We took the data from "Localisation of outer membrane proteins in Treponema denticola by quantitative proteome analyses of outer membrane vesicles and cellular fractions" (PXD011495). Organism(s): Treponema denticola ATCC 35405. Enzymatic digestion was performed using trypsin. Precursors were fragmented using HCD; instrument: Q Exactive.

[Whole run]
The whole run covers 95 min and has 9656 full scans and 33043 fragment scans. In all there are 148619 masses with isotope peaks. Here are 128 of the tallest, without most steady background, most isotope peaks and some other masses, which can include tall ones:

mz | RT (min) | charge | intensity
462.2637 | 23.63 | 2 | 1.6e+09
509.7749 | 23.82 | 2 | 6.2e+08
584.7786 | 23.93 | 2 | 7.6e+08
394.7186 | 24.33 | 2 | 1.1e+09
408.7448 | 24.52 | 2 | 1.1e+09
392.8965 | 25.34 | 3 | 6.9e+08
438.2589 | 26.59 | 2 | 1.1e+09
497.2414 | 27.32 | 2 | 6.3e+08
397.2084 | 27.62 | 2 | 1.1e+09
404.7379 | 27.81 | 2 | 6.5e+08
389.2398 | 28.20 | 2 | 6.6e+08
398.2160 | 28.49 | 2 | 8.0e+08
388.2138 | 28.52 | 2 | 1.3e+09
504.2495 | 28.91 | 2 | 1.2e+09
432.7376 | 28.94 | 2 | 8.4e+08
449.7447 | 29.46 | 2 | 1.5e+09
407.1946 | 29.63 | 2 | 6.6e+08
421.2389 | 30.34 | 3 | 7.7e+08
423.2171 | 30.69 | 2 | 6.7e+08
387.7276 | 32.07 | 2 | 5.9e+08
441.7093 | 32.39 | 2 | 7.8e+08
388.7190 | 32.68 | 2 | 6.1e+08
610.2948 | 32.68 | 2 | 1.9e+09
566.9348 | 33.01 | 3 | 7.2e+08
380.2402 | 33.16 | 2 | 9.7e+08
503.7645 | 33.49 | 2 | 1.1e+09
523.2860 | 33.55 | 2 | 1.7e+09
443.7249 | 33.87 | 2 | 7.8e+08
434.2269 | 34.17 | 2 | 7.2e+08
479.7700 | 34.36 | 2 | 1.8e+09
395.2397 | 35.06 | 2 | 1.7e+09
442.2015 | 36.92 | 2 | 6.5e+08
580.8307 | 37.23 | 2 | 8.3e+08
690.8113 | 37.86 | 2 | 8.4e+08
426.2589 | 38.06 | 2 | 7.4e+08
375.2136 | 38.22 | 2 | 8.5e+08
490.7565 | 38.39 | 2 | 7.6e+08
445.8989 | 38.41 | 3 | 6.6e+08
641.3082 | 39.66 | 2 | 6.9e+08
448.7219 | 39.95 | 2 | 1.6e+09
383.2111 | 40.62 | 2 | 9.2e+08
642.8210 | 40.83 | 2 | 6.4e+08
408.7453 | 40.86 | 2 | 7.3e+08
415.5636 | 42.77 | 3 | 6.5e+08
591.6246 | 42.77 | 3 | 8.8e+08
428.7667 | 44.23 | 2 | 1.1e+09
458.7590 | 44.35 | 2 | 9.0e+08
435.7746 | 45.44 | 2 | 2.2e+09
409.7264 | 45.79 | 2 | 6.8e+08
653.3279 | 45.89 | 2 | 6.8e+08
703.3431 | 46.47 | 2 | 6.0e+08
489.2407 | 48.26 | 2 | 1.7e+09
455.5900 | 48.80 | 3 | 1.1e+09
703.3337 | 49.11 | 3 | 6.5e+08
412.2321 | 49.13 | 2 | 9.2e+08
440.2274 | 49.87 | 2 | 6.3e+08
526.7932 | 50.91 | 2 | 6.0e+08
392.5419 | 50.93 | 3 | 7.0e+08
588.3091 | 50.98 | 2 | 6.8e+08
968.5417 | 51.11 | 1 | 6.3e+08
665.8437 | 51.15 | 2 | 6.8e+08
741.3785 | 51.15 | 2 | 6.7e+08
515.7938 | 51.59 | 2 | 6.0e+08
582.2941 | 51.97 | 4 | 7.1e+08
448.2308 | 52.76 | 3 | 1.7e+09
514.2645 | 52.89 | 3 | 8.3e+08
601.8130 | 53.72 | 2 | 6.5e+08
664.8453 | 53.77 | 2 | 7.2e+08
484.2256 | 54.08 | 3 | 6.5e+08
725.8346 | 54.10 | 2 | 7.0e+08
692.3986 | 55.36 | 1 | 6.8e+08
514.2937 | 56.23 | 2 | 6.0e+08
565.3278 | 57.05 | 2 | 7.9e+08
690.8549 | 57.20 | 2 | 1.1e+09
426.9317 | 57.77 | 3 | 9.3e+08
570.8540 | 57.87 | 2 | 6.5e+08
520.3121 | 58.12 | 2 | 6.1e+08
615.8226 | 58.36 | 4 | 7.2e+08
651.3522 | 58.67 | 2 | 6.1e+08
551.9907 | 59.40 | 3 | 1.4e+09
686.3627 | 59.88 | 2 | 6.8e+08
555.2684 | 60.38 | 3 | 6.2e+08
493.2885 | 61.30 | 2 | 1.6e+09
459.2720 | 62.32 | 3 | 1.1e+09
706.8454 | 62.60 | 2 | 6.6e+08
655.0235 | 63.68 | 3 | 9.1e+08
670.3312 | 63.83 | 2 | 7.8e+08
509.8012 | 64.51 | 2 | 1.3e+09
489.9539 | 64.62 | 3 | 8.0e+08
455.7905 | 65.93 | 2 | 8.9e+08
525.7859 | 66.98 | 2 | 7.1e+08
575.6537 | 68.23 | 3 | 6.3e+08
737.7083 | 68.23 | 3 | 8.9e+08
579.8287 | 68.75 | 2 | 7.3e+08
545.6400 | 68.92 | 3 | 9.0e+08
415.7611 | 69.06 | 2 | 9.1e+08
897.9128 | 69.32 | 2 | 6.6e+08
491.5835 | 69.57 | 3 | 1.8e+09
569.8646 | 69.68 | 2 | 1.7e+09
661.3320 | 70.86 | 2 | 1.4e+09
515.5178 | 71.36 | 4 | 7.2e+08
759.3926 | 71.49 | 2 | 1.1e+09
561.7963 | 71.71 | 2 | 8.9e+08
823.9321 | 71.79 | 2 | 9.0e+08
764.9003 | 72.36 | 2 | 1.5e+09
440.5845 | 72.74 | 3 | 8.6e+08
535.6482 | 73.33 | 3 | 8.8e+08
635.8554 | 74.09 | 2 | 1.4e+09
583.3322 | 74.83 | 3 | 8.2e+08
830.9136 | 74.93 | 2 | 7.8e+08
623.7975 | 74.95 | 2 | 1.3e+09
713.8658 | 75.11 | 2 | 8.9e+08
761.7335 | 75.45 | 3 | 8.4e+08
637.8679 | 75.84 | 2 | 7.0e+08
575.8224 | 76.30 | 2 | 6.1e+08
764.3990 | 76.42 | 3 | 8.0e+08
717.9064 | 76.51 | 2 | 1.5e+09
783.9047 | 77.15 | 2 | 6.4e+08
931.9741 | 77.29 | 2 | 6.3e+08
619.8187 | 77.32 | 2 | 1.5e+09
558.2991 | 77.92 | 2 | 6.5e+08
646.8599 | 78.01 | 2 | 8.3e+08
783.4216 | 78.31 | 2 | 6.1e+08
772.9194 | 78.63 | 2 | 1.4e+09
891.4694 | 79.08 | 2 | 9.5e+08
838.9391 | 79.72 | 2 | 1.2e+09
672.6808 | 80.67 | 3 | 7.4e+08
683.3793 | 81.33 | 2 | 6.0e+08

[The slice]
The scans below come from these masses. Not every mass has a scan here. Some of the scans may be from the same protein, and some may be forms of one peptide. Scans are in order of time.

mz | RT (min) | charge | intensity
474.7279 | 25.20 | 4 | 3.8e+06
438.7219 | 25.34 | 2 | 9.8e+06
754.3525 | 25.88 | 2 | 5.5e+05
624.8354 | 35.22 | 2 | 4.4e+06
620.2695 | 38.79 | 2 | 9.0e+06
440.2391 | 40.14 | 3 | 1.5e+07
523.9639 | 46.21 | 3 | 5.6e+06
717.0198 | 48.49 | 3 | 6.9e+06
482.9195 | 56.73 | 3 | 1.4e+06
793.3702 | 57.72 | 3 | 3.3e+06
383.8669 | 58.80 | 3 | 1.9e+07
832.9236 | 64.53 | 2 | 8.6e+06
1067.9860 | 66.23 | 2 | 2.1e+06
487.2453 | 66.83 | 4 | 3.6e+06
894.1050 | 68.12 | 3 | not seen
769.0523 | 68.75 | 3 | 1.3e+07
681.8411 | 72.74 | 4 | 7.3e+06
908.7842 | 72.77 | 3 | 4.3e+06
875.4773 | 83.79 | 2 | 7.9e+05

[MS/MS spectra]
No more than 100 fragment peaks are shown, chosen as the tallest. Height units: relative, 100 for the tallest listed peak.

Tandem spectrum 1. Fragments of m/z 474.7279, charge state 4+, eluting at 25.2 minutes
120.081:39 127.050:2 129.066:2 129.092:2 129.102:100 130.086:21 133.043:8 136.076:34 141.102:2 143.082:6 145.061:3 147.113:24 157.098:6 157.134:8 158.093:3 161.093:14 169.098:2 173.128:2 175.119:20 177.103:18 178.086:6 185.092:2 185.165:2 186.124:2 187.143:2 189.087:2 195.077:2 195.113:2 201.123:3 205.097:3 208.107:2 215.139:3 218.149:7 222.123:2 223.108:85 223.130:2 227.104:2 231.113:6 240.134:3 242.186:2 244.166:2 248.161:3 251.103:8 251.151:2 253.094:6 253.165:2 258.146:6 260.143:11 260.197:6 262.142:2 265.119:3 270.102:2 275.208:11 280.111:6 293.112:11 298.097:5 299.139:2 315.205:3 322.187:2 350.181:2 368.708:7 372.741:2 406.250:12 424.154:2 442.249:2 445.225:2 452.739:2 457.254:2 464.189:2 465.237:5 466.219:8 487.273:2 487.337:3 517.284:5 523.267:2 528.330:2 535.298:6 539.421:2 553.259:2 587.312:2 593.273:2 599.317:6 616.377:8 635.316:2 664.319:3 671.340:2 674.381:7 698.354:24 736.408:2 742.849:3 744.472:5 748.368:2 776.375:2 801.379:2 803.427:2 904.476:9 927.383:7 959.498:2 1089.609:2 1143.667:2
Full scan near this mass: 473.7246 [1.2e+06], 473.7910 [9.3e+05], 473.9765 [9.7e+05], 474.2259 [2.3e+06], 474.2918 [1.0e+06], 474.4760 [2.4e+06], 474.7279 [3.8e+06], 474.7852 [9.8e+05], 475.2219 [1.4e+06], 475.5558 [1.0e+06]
Assigned peaks: imm. F at 120.08; y1-H2O at 129.10; y1-NH3 at 130.09; imm. C(cam) at 133.04; y1 at 147.11; a2 at 161.09; b2 at 189.09; y2-H2O at 258.15; y7^2 at 452.74; y11^2 at 671.34; y5 at 674.38; y12-NH3^2 at 742.85; y6 at 803.43; y7 at 904.48; y9 at 1089.61
Assignment: TSGFC[+57.0215]HDGKTEIREEK as its M+2 isotope
Probability correct: 90%

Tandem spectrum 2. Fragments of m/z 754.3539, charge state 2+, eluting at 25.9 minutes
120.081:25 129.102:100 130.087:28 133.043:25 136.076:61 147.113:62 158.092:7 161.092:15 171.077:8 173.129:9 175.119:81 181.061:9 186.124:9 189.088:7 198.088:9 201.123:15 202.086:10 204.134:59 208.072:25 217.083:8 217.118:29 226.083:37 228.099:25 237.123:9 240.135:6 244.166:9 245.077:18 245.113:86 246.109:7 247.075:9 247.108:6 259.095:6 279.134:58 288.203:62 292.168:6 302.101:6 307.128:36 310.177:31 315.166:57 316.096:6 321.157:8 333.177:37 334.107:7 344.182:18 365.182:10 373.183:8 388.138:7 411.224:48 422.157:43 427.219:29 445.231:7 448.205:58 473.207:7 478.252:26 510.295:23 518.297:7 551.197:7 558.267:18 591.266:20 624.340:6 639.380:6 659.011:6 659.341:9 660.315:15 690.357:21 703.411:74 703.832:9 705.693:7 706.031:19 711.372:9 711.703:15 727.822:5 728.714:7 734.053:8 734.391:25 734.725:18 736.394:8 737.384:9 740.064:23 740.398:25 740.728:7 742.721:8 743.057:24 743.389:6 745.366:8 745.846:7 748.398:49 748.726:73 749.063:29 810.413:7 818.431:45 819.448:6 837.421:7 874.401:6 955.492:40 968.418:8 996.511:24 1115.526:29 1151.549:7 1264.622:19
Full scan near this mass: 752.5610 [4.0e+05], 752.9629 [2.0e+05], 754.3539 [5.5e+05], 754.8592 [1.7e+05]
Assigned peaks: imm. F at 120.08; imm. C(cam) at 133.04; y1-NH3 at 158.09; a2 at 161.09; b2-H2O at 171.08; y1 at 175.12; b2 at 189.09; b3-H2O at 228.10; b3 at 246.11; y2 at 288.20; int(TEI) at 344.18; y8^2 at 478.25; y4 at 518.30; y9^2 at 558.27; y11^2 at 660.32; y6 at 703.41; y12^2 at 703.83; precursor-NH3^2 at 745.85; y7 at 818.43; y8 at 955.49; y9 at 1115.53
Assignment: TSGFC[+57.0215]HDGKTEIR
Probability correct: 99%

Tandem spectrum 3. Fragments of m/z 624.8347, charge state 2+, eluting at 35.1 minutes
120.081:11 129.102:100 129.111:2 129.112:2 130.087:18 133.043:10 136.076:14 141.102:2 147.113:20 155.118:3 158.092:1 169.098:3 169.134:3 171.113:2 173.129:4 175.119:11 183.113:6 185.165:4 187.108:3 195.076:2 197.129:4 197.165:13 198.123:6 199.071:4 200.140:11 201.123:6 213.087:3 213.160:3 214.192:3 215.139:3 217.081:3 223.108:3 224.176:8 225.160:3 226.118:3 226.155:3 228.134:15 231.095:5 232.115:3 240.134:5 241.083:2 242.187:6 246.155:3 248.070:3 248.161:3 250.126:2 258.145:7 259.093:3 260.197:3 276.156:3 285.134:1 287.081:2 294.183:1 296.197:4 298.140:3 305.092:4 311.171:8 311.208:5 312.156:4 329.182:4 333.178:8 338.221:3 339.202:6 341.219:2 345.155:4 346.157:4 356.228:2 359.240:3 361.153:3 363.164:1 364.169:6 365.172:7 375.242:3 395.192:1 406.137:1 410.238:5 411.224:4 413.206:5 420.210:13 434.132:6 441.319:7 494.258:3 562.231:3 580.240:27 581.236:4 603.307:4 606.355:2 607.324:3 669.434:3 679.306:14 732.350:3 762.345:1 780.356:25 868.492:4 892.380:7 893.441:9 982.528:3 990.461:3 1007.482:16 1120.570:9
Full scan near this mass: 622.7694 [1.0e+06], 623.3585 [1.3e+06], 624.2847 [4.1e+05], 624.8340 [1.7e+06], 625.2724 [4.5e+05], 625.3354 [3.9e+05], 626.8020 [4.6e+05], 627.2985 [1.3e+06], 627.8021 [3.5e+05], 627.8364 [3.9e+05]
Assigned peaks: y1-H2O at 129.10; y1-NH3 at 130.09; imm. C(cam) at 133.04; y1 at 147.11; a2 at 214.19; b2-H2O at 224.18; b2-NH3 at 225.16; b2 at 242.19; y2-H2O at 258.15; y2 at 276.16; int(C[+57.0215]SG-H2O) at 287.08; int(C[+57.0215]SG) at 305.09; int(NIT-H2O) at 311.17; int(NIT) at 329.18; y3 at 333.18; b3-H2O at 338.22; b3-NH3 at 339.20; int(LNI) at 341.22; b3 at 356.23; int(TVC[+57.0215]) at 361.15; y4 at 420.21; int(C[+57.0215]SGE) at 434.13; y5-H2O at 562.23; y5 at 580.24; b6 at 669.43; y6 at 679.31; y7-H2O at 762.35; y7 at 780.36; y8 at 893.44; y9-NH3 at 990.46; y9 at 1007.48; y10 at 1120.57
Assignment: KLNITVC[+57.0215]SGEK
Probability correct: 99%

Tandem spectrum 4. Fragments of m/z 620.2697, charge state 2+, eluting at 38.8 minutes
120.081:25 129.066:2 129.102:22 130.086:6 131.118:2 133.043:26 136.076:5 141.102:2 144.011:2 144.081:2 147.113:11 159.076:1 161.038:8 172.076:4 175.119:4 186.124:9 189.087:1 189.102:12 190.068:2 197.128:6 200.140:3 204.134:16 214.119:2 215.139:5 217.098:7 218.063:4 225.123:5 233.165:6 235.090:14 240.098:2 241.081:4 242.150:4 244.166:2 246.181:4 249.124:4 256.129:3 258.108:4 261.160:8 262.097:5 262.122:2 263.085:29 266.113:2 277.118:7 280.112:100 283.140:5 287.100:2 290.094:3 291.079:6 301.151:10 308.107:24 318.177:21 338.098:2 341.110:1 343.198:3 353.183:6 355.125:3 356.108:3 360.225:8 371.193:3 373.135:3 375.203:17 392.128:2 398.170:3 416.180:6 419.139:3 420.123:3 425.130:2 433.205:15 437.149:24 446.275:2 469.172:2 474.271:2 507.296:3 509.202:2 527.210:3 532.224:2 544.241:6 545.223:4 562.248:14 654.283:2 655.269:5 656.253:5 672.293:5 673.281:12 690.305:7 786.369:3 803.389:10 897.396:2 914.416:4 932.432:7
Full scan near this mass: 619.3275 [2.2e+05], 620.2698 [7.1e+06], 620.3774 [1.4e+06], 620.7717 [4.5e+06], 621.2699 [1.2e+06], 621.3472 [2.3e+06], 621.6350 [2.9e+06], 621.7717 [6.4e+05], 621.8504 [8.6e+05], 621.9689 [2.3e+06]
Assigned peaks: imm. F at 120.08; y1-H2O at 129.10; y1-NH3 at 130.09; a1 at 133.04; y1 at 147.11; y2-H2O at 186.12; y2 at 204.13; int(QE-H2O) at 240.10; int(LQ) at 242.15; int(FE-CO) at 249.12; int(QE) at 258.11; int(FE) at 277.12; a2 at 280.11; int(DNG) at 287.10; b2-H2O at 290.09; y3-NH3 at 301.15; b2 at 308.11; y3 at 318.18; int(ELQ-H2O) at 353.18; int(QED-H2O) at 355.13; int(ELQ) at 371.19; int(QED) at 373.14; y4-NH3 at 416.18; b3-H2O at 419.14; y4 at 433.21; b3 at 437.15; b4-H2O at 532.22; y5-H2O at 544.24; y5-NH3 at 545.22; y5 at 562.25; y6-H2O at 672.29; y6-NH3 at 673.28; y6 at 690.31; y7-NH3 at 786.37; y7 at 803.39; y8-H2O at 914.42; y8 at 932.43
Assignment: C[+57.0215]FELQEDNGK
Probability correct: 99%

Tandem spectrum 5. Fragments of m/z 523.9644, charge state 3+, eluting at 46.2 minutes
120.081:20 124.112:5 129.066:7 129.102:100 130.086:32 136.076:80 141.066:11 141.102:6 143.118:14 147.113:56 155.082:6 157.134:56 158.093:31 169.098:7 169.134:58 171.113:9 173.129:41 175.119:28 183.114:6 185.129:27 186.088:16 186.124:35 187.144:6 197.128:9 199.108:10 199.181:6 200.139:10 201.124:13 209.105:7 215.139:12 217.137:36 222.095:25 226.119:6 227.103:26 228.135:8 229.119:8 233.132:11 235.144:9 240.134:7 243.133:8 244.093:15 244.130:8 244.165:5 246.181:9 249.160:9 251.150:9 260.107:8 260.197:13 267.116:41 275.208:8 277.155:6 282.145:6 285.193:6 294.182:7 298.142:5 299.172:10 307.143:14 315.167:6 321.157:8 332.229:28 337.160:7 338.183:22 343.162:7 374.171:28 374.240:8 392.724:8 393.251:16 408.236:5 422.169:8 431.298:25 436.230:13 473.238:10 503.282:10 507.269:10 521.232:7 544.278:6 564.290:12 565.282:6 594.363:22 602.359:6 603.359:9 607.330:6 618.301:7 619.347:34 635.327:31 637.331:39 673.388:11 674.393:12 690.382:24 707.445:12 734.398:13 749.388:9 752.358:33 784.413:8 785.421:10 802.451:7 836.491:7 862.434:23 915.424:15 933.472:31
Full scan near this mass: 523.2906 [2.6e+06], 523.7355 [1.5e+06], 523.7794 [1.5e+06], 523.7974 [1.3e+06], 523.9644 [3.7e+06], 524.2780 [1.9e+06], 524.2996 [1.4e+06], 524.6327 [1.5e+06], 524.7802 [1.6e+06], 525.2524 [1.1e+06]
Assigned peaks: y1-H2O at 129.10; y1-NH3 at 130.09; imm. Y at 136.08; y1 at 147.11; a2 at 158.09; b2 at 186.09; int(GAV) at 228.14; y2 at 275.21; b3-NH3 at 282.15; int(VGK) at 285.19; b3 at 299.17; y3 at 332.23; int(HAGA) at 337.16; a4 at 408.24; y4 at 431.30; b4 at 436.23; b5 at 507.27; b6 at 564.29; y5 at 594.36; a7 at 607.33; b7-NH3 at 618.30; b7 at 635.33; y6 at 707.45; b8 at 734.40; y7 at 836.49
Assignment: NALHAGAVELYVGKK
Probability correct: 99%

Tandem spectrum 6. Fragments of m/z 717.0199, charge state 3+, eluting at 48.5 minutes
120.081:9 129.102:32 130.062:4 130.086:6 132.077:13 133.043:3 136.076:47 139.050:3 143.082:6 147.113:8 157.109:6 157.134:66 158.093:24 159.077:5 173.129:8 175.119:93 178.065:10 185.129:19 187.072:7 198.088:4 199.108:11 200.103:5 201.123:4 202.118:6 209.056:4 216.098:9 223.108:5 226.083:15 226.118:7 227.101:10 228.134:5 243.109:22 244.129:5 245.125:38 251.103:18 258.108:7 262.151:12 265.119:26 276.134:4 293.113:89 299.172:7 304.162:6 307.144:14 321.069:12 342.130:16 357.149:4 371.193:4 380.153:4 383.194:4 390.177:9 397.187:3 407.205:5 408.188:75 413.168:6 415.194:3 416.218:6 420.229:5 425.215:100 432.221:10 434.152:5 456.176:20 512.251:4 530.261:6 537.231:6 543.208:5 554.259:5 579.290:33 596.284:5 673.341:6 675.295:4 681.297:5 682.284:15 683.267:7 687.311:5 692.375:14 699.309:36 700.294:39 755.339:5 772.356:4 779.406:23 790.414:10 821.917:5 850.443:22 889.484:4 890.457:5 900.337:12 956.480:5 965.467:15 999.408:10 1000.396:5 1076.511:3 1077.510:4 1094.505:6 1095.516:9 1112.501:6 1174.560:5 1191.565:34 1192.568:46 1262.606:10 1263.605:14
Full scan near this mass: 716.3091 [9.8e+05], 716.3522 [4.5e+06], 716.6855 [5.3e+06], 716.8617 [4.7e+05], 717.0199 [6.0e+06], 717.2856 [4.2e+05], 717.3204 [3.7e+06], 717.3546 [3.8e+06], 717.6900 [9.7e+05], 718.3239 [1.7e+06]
Assigned peaks: imm. F at 120.08; y1-H2O at 157.11; a2 at 157.13; y1-NH3 at 158.09; y1 at 175.12; b2 at 185.13; b3 at 299.17; y2 at 304.16; int(PED) at 342.13; int(APED) at 413.17; y3-NH3 at 415.19; y3 at 432.22; y4 at 579.29; y10^2 at 596.28; y5 at 692.38; y6 at 779.41; y7 at 850.44; b9 at 956.48; y8 at 965.47; y9-H2O at 1076.51; y9-H2O isotope at 1077.51; y9 at 1094.51; y9 isotope at 1095.52; y10 at 1191.57; y10 isotope at 1192.57; y11 at 1262.61; y11 isotope at 1263.61
Assignment: AINQNTDKAPEDASLFQER as its M+2 isotope
Probability correct: 99%

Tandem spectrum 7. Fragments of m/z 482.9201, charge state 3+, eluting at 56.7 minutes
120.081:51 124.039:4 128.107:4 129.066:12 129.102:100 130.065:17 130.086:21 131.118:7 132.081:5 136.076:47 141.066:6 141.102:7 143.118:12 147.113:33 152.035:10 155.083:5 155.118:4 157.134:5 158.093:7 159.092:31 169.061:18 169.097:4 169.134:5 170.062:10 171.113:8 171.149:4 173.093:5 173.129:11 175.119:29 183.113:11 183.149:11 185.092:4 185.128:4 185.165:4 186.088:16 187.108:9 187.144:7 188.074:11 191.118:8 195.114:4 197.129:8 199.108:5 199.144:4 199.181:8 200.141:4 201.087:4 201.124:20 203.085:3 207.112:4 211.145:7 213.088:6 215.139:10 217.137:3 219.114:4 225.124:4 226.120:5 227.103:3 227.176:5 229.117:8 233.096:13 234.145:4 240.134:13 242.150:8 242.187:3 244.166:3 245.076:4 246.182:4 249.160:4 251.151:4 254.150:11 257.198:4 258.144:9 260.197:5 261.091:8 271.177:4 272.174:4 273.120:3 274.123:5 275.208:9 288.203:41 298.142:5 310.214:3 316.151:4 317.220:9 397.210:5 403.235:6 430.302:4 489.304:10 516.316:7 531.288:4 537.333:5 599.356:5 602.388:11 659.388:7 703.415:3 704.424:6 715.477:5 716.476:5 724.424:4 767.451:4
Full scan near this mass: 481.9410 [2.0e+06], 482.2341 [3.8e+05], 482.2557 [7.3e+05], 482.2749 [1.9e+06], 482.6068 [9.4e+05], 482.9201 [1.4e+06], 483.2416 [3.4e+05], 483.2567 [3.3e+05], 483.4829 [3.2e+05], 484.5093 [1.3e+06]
Assigned peaks: b2^2 at 129.10; y1-NH3 at 158.09; imm. W at 159.09; y1 at 175.12; b4^2 at 242.15; b2 at 257.20; y2-NH3 at 271.18; y2 at 288.20; y3 at 403.24; y4 at 516.32; y5-CH4SO at 599.36
Assignment: KKEPDWM[+15.9949]LDLR
Probability correct: 60%
Alternative assignments: another sequence or form [40%]

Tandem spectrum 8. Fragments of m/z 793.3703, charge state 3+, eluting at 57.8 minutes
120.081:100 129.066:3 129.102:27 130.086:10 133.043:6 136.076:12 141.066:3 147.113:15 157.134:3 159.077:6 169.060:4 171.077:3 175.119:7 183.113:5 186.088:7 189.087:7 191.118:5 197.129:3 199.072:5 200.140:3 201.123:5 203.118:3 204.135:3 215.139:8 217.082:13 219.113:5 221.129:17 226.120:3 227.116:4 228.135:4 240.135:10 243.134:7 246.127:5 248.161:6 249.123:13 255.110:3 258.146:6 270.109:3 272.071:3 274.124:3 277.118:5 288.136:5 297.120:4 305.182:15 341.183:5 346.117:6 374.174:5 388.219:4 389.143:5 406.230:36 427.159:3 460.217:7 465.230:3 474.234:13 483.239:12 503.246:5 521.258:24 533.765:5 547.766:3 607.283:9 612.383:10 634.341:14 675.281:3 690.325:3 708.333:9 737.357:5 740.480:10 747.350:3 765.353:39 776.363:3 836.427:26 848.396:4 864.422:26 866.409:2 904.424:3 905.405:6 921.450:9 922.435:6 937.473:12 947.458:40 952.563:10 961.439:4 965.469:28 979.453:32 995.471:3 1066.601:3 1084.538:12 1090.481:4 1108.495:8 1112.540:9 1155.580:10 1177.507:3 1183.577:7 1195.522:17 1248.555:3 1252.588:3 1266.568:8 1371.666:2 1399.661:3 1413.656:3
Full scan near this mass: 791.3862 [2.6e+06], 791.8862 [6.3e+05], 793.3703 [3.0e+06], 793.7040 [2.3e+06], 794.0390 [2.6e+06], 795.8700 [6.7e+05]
Assigned peaks: imm. F at 120.08; y1-H2O at 129.10; y1-NH3 at 130.09; imm. C(cam) at 133.04; int(TG-H2O) at 141.07; y1 at 147.11; int(TG) at 159.08; int(VT-H2O) at 183.11; int(GQ) at 186.09; int(SE-CO) at 189.09; int(FA-CO) at 191.12; int(SE-H2O) at 199.07; int(VT) at 201.12; int(SE) at 217.08; int(FA) at 219.11; int(FT-CO) at 221.13; b2-NH3 at 227.12; int(TGV-H2O) at 240.14; int(C[+57.0215]L-CO) at 246.13; y2 at 248.16; int(FT) at 249.12; int(TGV) at 258.15; int(C[+57.0215]L) at 274.12; int(EF) at 277.12; y3 at 305.18; int(GQC[+57.0215]) at 346.12; b7-H2O^2 at 374.17; y4-H2O at 388.22; y4 at 406.23; b4 at 460.22; b9-H2O^2 at 474.23; b9^2 at 483.24; y5-H2O at 503.25; y5 at 521.26; b10-H2O^2 at 547.77; b5 at 607.28; y6 at 634.34; b6-H2O at 690.33; b6 at 708.33; a7 at 737.36; b7-H2O at 747.35; b7 at 765.35; y7-H2O at 776.36; a8 at 836.43; b8 at 864.42; y8-H2O at 904.42; y8-NH3 at 905.41; y8 at 922.44; a9 at 937.47; b9-H2O at 947.46; y9-H2O at 961.44; b9 at 965.47; y9 at 979.45; a10 at 1084.54; y10-H2O at 1090.48; y10 at 1108.50; b10 at 1112.54; a11 at 1155.58; y11-H2O at 1177.51; b11 at 1183.58; y11 at 1195.52; y12-H2O at 1248.56; b12-H2O at 1252.59; y12 at 1266.57; b13 at 1399.66
Assignment: SRSEFTGVTFASEGQC[+57.0215]LDTGTK
Probability correct: 99%

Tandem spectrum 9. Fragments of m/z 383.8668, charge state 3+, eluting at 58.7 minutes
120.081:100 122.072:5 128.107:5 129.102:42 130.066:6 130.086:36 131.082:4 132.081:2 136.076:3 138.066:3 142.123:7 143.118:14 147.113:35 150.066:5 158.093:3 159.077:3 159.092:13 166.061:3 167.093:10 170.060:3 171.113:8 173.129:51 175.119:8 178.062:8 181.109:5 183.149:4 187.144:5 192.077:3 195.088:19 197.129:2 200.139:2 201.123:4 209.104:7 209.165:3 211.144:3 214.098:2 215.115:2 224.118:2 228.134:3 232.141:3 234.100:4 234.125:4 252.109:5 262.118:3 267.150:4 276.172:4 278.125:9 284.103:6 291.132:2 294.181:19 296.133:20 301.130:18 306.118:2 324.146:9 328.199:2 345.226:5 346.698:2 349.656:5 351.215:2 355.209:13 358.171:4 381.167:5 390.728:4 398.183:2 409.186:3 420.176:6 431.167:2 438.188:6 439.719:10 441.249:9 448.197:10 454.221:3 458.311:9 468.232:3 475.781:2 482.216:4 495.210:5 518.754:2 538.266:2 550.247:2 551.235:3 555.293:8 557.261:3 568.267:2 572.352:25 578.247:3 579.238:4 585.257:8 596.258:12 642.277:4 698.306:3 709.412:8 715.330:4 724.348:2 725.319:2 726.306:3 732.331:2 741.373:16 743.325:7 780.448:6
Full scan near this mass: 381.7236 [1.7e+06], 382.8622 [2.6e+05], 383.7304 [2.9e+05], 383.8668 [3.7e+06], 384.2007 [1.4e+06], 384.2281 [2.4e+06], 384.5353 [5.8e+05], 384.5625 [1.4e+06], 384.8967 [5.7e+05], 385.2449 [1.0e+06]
Assigned peaks: imm. F at 120.08; y1-H2O at 129.10; y1-NH3 at 130.09; y1 at 147.11; imm. W at 159.09; a2 at 187.14; b2-H2O at 197.13; y2-H2O at 276.17; int(TGH-H2O) at 278.13; y2 at 294.18; int(TGH) at 296.13; int(GHW) at 381.17; int(NFF) at 409.19; int(HWN) at 438.19; y6^2 at 439.72; y3 at 441.25; int(WNF) at 448.20; y7^2 at 468.23; int(TGHW) at 482.22; int(GHWN) at 495.21; y8^2 at 518.75; y4-NH3 at 538.27; y4 at 555.29; int(HWNF) at 585.26; y5-NH3 at 724.35; y5 at 741.37
Assignment: ITGHWNFFK
Probability correct: 99%

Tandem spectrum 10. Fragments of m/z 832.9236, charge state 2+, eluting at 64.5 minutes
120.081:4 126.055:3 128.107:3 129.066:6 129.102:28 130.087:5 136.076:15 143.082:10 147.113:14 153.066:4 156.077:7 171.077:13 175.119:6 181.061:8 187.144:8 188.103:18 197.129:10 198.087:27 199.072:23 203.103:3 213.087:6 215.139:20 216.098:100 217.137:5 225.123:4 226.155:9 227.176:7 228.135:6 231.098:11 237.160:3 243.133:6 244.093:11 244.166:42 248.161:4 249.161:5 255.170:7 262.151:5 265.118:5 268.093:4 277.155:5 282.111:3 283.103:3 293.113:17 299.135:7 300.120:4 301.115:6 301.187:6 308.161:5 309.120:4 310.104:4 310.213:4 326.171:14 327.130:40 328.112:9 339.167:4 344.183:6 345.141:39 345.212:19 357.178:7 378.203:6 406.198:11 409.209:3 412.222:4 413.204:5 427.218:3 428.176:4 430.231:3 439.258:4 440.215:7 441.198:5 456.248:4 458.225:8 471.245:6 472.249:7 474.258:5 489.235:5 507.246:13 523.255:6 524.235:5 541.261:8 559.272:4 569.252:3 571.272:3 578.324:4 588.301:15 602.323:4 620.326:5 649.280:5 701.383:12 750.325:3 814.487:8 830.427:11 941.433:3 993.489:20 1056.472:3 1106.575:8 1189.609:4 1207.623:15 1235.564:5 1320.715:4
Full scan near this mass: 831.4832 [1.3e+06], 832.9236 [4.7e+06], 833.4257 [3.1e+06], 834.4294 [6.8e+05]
Assigned peaks: y1-H2O at 129.10; y1-NH3 at 130.09; imm. Y at 136.08; y1 at 147.11; int(IT-CO) at 187.14; a2 at 188.10; int(IT-H2O) at 197.13; b2-H2O at 198.09; b2-NH3 at 199.07; int(TE-CO) at 203.10; int(TE-H2O) at 213.09; int(IT) at 215.14; b2 at 216.10; int(EI-H2O) at 225.12; y2-H2O at 226.16; int(IN) at 228.14; int(TE) at 231.10; int(EI) at 243.13; int(NE) at 244.09; y2 at 244.17; int(LY-CO) at 249.16; int(YE-CO) at 265.12; int(LY) at 277.16; int(YE) at 293.11; int(TEI-H2O) at 326.17; b3-H2O at 327.13; b3-NH3 at 328.11; int(EIN-H2O) at 339.17; int(TEI) at 344.18; b3 at 345.14; y3 at 345.21; int(EIN) at 357.18; int(TLY) at 378.20; int(LYE) at 406.20; a4 at 430.23; b4-H2O at 440.22; b4-NH3 at 441.20; y4-H2O at 456.25; b4 at 458.23; y4 at 474.26; int(TLYE) at 507.25; b5-H2O at 541.26; b5 at 559.27; y5-NH3 at 571.27; y5 at 588.30; y6 at 701.38; y7 at 830.43; y8 at 993.49; y9 at 1106.58; y10-H2O at 1189.61; y10 at 1207.62; y11 at 1320.72
Assignment: NTEITLYEINETPK
Probability correct: 99%

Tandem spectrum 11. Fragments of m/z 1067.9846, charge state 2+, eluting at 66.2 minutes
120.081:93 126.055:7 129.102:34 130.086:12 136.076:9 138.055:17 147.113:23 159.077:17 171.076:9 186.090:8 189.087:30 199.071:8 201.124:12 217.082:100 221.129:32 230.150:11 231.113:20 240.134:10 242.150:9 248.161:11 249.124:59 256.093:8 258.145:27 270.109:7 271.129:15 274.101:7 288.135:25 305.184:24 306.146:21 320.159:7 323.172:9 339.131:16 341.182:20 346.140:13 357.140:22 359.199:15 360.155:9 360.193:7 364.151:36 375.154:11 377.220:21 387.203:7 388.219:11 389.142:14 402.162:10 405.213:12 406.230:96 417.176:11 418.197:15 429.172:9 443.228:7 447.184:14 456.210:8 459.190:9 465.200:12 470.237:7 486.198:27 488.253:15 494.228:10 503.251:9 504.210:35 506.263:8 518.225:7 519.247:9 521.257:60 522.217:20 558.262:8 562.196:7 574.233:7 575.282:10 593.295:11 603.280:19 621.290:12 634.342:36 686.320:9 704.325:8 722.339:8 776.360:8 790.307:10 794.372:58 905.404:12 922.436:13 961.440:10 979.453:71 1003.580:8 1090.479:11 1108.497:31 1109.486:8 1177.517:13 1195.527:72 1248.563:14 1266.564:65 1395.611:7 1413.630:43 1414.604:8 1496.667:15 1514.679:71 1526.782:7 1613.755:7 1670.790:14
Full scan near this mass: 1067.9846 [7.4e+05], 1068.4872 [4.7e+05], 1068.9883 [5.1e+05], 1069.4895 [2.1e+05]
Against scan 8, this peptide measures about 243.13 Da lighter. Shared peaks include scan 8's y4, y5, y6, y8, y9, y10, y11 and y12. Moved by the same mass: that scan's b4 to 217.08 (b2 here), b5 to 364.15 (b3 here), b6 to 465.20 (b4 here), b7 to 522.22 (b5 here), b8 to 621.29 (b6 here).
Assigned peaks: imm. F at 120.08; y1-H2O at 129.10; y1-NH3 at 130.09; y1 at 147.11; int(TG) at 159.08; a2 at 189.09; b2-H2O at 199.07; int(VT) at 201.12; b2 at 217.08; int(FT-CO) at 221.13; y2-H2O at 230.15; int(FT-H2O) at 231.11; int(TGV-H2O) at 240.13; y2 at 248.16; int(FT) at 249.12; int(SEG-H2O) at 256.09; int(TGV) at 258.15; int(SEG) at 274.10; int(FTG-H2O) at 288.14; y3 at 305.18; int(FTG) at 306.15; int(TFA) at 320.16; b3-H2O at 346.14; b3 at 364.15; int(DTGT) at 375.15; y4-H2O at 388.22; int(SEGQ) at 402.16; int(FTGV) at 405.21; y4 at 406.23; b4-H2O at 447.18; b4 at 465.20; a5 at 494.23; y5-H2O at 503.25; b5-H2O at 504.21; y5 at 521.26; b5 at 522.22; a6 at 593.30; b6-H2O at 603.28; b6 at 621.29; y6 at 634.34; b7-H2O at 704.33; b7 at 722.34; y7-H2O at 776.36; y7 at 794.37; y8-NH3 at 905.40; y8 at 922.44; y9-H2O at 961.44; y9 at 979.45; y10-H2O at 1090.48; y10 at 1108.50; y11-H2O at 1177.52; y11 at 1195.53; y12-H2O at 1248.56; y12 at 1266.56; y13-H2O at 1395.61; y13 at 1413.63; y14-H2O at 1496.67; y14 at 1514.68; y15 at 1613.76
Assignment: SEFTGVTFASEGQC[+57.0215]LDTGTK
Probability correct: 99%

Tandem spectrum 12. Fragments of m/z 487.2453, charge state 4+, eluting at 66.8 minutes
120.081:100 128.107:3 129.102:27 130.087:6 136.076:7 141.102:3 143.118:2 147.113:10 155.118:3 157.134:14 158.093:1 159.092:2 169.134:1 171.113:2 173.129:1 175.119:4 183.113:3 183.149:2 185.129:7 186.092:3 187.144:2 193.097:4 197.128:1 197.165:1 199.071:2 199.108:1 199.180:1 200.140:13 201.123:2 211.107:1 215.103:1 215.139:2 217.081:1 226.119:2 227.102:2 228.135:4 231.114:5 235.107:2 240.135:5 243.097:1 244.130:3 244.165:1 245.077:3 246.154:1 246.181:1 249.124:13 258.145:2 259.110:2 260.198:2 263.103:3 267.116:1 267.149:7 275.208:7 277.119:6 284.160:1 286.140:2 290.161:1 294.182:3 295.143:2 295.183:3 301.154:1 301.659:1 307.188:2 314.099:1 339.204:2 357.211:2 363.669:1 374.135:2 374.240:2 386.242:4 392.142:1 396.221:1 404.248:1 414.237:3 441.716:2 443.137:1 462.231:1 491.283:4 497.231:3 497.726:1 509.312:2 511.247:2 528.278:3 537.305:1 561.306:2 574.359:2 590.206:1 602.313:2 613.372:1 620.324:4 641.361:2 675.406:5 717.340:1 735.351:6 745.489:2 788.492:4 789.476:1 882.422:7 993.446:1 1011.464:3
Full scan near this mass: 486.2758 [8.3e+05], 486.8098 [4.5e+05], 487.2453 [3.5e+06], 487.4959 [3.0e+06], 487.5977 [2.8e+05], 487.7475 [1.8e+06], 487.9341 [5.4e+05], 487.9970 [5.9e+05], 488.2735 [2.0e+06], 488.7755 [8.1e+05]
Assigned peaks: imm. F at 120.08; y1-H2O at 129.10; y1-NH3 at 130.09; int(GI-CO) at 143.12; y1 at 147.11; int(GI) at 171.11; int(ES-H2O) at 199.07; a2 at 200.14; b2-NH3 at 211.11; int(ES) at 217.08; b2 at 228.14; int(FD-CO) at 235.11; int(EK-H2O) at 240.14; int(KD) at 244.13; int(DE) at 245.08; int(FE-CO) at 249.12; int(EK) at 258.15; int(FE-H2O) at 259.11; int(FD) at 263.10; int(FF-CO) at 267.15; y2 at 275.21; int(FE) at 277.12; int(DGI) at 286.14; int(FF) at 295.14; int(KDG) at 301.15; y5-H2O^2 at 301.66; b3-NH3 at 339.20; int(IKD) at 357.21; y3-H2O at 386.24; y3 at 404.25; int(IKDG) at 414.24; y7^2 at 441.72; y4 at 491.28; y8-H2O^2 at 497.23; y8-NH3^2 at 497.73; b5-NH3 at 511.25; b5 at 528.28; y5-H2O at 602.31; a6 at 613.37; y5 at 620.32; b6 at 641.36; y6-H2O at 717.34; y6 at 735.35; y7 at 882.42; y8-H2O at 993.45; y8 at 1011.46
Assignment: NIKDGIFFEFDESEKK
Probability correct: 99%

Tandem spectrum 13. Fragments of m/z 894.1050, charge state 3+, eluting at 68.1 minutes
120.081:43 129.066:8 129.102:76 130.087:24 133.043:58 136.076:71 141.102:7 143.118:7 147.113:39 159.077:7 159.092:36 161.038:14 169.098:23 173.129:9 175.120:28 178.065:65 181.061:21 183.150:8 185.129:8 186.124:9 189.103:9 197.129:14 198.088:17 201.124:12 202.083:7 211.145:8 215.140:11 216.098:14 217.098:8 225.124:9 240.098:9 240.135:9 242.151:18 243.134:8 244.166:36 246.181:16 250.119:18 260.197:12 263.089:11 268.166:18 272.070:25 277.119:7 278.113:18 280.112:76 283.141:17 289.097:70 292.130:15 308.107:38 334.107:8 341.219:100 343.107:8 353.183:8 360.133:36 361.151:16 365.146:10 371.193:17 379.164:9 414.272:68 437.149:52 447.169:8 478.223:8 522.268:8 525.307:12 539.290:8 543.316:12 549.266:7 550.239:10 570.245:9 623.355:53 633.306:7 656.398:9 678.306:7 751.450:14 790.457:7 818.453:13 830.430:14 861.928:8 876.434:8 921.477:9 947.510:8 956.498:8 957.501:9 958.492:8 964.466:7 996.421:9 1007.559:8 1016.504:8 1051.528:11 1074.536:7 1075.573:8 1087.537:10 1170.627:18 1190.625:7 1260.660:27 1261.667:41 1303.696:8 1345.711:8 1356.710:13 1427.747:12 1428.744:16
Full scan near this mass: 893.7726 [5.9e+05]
Against scan 4, this peptide measures about 1440.77 Da heavier. The peaks in common include that scan's b2, b3 and y1.
Assigned peaks: imm. F at 120.08; y1-H2O at 129.10; y1-NH3 at 130.09; a1 at 133.04; imm. Y at 136.08; y1 at 147.11; y2 at 246.18; int(PAV) at 268.17; a2 at 280.11; b2 at 308.11; int(ELQ-H2O) at 353.18; int(ELQ) at 371.19; y4 at 414.27; b3 at 437.15; y5-H2O at 525.31; y5 at 543.32; b4 at 550.24; y6 at 656.40; y13 at 1345.71
Assignment: C[+57.0215]FELQEDN[+0.9840]GKLAAAANYQIEPAVK
Probability correct: 80%
Alternative assignments: another sequence or form [20%]

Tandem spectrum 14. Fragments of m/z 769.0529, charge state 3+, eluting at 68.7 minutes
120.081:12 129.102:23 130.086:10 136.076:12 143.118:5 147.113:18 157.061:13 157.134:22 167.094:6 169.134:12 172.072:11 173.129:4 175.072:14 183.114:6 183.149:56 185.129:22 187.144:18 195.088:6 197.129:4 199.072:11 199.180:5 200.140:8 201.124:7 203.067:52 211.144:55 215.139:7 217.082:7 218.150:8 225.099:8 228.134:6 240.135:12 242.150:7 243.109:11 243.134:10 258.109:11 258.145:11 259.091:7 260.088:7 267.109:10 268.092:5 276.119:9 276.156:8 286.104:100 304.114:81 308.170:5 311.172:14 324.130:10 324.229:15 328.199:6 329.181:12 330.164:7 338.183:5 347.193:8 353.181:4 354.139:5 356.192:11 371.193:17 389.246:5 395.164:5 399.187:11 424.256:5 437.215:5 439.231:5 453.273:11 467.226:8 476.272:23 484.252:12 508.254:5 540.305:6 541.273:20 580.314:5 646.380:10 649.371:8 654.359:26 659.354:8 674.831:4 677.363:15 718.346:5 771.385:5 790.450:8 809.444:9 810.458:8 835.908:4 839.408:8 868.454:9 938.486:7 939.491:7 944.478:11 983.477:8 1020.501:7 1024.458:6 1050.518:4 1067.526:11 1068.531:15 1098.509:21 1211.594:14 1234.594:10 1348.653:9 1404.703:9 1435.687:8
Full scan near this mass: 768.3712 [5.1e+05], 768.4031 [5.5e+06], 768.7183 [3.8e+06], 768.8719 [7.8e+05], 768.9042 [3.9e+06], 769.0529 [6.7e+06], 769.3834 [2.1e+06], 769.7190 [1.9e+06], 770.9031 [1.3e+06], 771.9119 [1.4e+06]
Assigned peaks: y1-H2O at 129.10; y1-NH3 at 130.09; y1 at 147.11; int(GH-CO) at 167.09; a2 at 175.07; int(IP-CO) at 183.15; int(TI-CO) at 187.14; int(GH) at 195.09; int(TI-H2O) at 197.13; int(DT-H2O) at 199.07; y2-H2O at 200.14; y2-NH3 at 201.12; b2 at 203.07; int(IP) at 211.14; int(TI) at 215.14; int(DT) at 217.08; y2 at 218.15; int(SH) at 225.10; int(IE) at 243.13; int(HE) at 267.11; a3 at 276.12; b3-H2O at 286.10; b3 at 304.11; int(IGH) at 308.17; int(GHE) at 324.13; int(IPI) at 324.23; y3-H2O at 329.18; y3-NH3 at 330.16; int(SHI) at 338.18; y3 at 347.19; int(ESH) at 354.14; b4-H2O at 399.19; int(IGHE) at 437.22; int(PIIE) at 453.27; y4-NH3 at 467.23; y4 at 484.25; int(PIIES) at 540.31; y5 at 541.27; y6 at 654.36; y12^2 at 674.83; int(PIIESH) at 677.36; y13^2 at 718.35; y15^2 at 839.41; y8 at 868.45; b9-H2O at 938.49; b9-H2O isotope at 939.49; y17^2 at 944.48; y9 at 983.48; y10 at 1098.51; y11 at 1211.59; y12 at 1348.65; y13 at 1435.69
Assignment: SDTIPIIESHIDDVDIGHEAK as its M+1 isotope
Probability correct: 99%

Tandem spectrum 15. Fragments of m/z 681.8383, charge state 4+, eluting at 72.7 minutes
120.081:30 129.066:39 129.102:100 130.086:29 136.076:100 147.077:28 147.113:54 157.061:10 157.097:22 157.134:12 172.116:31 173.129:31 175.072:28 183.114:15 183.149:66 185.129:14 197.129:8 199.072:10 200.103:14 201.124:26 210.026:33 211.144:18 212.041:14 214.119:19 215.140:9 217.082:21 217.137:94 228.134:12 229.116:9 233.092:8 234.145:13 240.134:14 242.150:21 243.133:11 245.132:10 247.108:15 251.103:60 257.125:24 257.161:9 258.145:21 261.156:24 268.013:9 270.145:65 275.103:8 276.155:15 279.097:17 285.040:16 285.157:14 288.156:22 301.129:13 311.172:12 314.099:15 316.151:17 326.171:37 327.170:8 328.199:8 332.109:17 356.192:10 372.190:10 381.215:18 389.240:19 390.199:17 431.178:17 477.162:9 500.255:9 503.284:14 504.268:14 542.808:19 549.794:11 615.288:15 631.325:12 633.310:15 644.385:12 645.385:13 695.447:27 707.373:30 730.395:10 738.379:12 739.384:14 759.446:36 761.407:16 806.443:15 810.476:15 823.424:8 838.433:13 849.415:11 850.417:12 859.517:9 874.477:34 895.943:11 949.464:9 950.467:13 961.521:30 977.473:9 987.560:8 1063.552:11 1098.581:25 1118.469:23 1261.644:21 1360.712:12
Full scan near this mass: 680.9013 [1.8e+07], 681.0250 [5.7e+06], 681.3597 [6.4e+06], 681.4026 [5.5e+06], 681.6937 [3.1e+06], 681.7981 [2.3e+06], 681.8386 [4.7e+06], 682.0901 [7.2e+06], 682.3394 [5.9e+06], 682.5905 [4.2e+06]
Assigned peaks: y1-H2O at 129.10; y1-NH3 at 130.09; imm. Y at 136.08; a2 at 147.08; y1 at 147.11; b2-H2O at 157.06; b2 at 175.07; int(GVG) at 214.12; int(AGV) at 228.13; int(LAG) at 242.15; int(GAQ) at 257.13; y2-H2O at 258.15; b3-H2O at 270.15; y2 at 276.16; int(AGVG) at 285.16; b3 at 288.16; int(DSE-H2O) at 314.10; int(SEV) at 316.15; int(DSE) at 332.11; int(VGAQ) at 356.19; y3 at 389.24; int(DSEV) at 431.18; y4 at 504.27; y9^2 at 549.79; y10^2 at 631.33; y5 at 633.31; y12^2 at 730.40; y6 at 761.41; y14^2 at 838.43; y15^2 at 895.94; y8 at 961.52; y16^2 at 977.47; y9 at 1098.58; y10 at 1261.64; y11 at 1360.71
Assignment: SSLAGVGAQYDSEVVYHSLKEDLEK
Probability correct: 99%

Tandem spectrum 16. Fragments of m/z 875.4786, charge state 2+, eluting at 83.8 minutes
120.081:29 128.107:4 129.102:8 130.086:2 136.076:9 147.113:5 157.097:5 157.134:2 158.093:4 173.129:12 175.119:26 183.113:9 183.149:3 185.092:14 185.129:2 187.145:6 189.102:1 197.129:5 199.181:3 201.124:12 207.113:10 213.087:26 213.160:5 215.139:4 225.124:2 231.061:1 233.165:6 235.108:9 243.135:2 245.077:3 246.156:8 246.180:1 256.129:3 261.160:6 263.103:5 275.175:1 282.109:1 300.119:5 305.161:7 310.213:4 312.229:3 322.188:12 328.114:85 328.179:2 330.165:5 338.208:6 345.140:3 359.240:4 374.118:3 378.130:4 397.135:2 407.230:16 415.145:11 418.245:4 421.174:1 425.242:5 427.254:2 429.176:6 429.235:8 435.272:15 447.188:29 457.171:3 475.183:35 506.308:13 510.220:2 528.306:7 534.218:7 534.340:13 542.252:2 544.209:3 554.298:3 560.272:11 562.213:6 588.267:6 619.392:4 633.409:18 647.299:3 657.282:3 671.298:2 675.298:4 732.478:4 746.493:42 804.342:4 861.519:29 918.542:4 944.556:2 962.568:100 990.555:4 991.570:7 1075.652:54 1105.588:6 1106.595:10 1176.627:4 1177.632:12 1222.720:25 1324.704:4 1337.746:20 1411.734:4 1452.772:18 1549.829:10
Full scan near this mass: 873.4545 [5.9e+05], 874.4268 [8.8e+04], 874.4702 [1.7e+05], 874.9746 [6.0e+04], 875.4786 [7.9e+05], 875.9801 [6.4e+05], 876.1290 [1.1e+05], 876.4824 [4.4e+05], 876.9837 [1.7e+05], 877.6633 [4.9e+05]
Assigned peaks: imm. F at 120.08; int(SP-CO) at 157.10; y1-NH3 at 158.09; a2 at 173.13; y1 at 175.12; b2-H2O at 183.11; int(SP) at 185.09; int(IT-CO) at 187.15; int(IT-H2O) at 197.13; b2 at 201.12; int(PD) at 213.09; int(IV) at 213.16; int(IT) at 215.14; int(DD) at 231.06; int(FI-CO) at 233.17; int(DF-CO) at 235.11; int(FI) at 261.16; int(DF) at 263.10; int(SPD-H2O) at 282.11; int(SPD) at 300.12; y2-NH3 at 305.16; int(IVV) at 312.23; y2 at 322.19; int(PDD) at 328.11; int(ITD) at 330.17; int(DDF) at 378.13; int(SPDD) at 415.15; y3-NH3 at 418.25; int(DIVV) at 427.25; int(TDIV) at 429.24; y3 at 435.27; int(PDDF) at 475.18; b5-H2O at 510.22; y4 at 534.34; int(PDDFI) at 588.27; y5 at 633.41; b6-H2O at 657.28; b6 at 675.30; y6 at 746.49; y7 at 861.52; y8-H2O at 944.56; y8 at 962.57; y9 at 1075.65; y10 at 1222.72; y11 at 1337.75; y12 at 1452.77; y13 at 1549.83
Assignment: ISPDDFITDIVVIFR
Probability correct: 99%

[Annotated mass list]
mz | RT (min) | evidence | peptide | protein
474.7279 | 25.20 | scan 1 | TSGFC[+57.0215]HDGKTEIREEK as its M+2 isotope | Uncharacterized protein (Q73NA0)
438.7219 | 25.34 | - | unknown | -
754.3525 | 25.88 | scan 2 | TSGFC[+57.0215]HDGKTEIR | Uncharacterized protein (Q73NA0)
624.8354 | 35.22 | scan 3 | KLNITVC[+57.0215]SGEK | Uncharacterized protein (Q73NA0)
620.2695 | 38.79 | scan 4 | C[+57.0215]FELQEDNGK | Uncharacterized protein (Q73NA0)
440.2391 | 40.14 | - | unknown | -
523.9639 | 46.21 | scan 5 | NALHAGAVELYVGKK | sufB
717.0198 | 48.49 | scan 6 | AINQNTDKAPEDASLFQER as its M+2 isotope | sufB
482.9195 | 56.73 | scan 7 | KKEPDWM[+15.9949]LDLR (uncertain) | sufB, if the peptide is right
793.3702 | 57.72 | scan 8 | SRSEFTGVTFASEGQC[+57.0215]LDTGTK | sufB
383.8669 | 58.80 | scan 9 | ITGHWNFFK | Uncharacterized protein (Q73NA0)
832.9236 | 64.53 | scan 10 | NTEITLYEINETPK | Uncharacterized protein (Q73NA0)
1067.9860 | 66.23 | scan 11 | SEFTGVTFASEGQC[+57.0215]LDTGTK | sufB
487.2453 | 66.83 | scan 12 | NIKDGIFFEFDESEKK | Uncharacterized protein (Q73NA0)
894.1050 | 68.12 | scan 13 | C[+57.0215]FELQEDN[+0.9840]GKLAAAANYQIEPAVK (uncertain) | Uncharacterized protein (Q73NA0), if the peptide is right
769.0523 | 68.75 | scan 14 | SDTIPIIESHIDDVDIGHEAK as its M+1 isotope | sufB
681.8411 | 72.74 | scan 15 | SSLAGVGAQYDSEVVYHSLKEDLEK | sufB
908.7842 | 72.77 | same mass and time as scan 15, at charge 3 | SSLAGVGAQYDSEVVYHSLKEDLEK | sufB
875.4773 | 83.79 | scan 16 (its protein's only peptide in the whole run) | ISPDDFITDIVVIFR | Uncharacterized protein (Q73MH6) (rests on one peptide)

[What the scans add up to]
- Scans 1, 2, 3, 4, 9, 10 and 12: 7 peptides of Uncharacterized protein (TDE_1255, Q73NA0). These scans cover residues 44-59, 91-100, 115-123, 127-137 and 140-169 of its 226 residues. Scan 13 may belong here too.
- Scans 5, 6, 8, 11, 14 and 15: 6 peptides of FeS assembly protein SufB (sufB, Q73PX8). These scans cover residues 4-22, 137-161, 262-276, 332-353 and 409-429 of its 488 residues. Scan 7 may belong here too.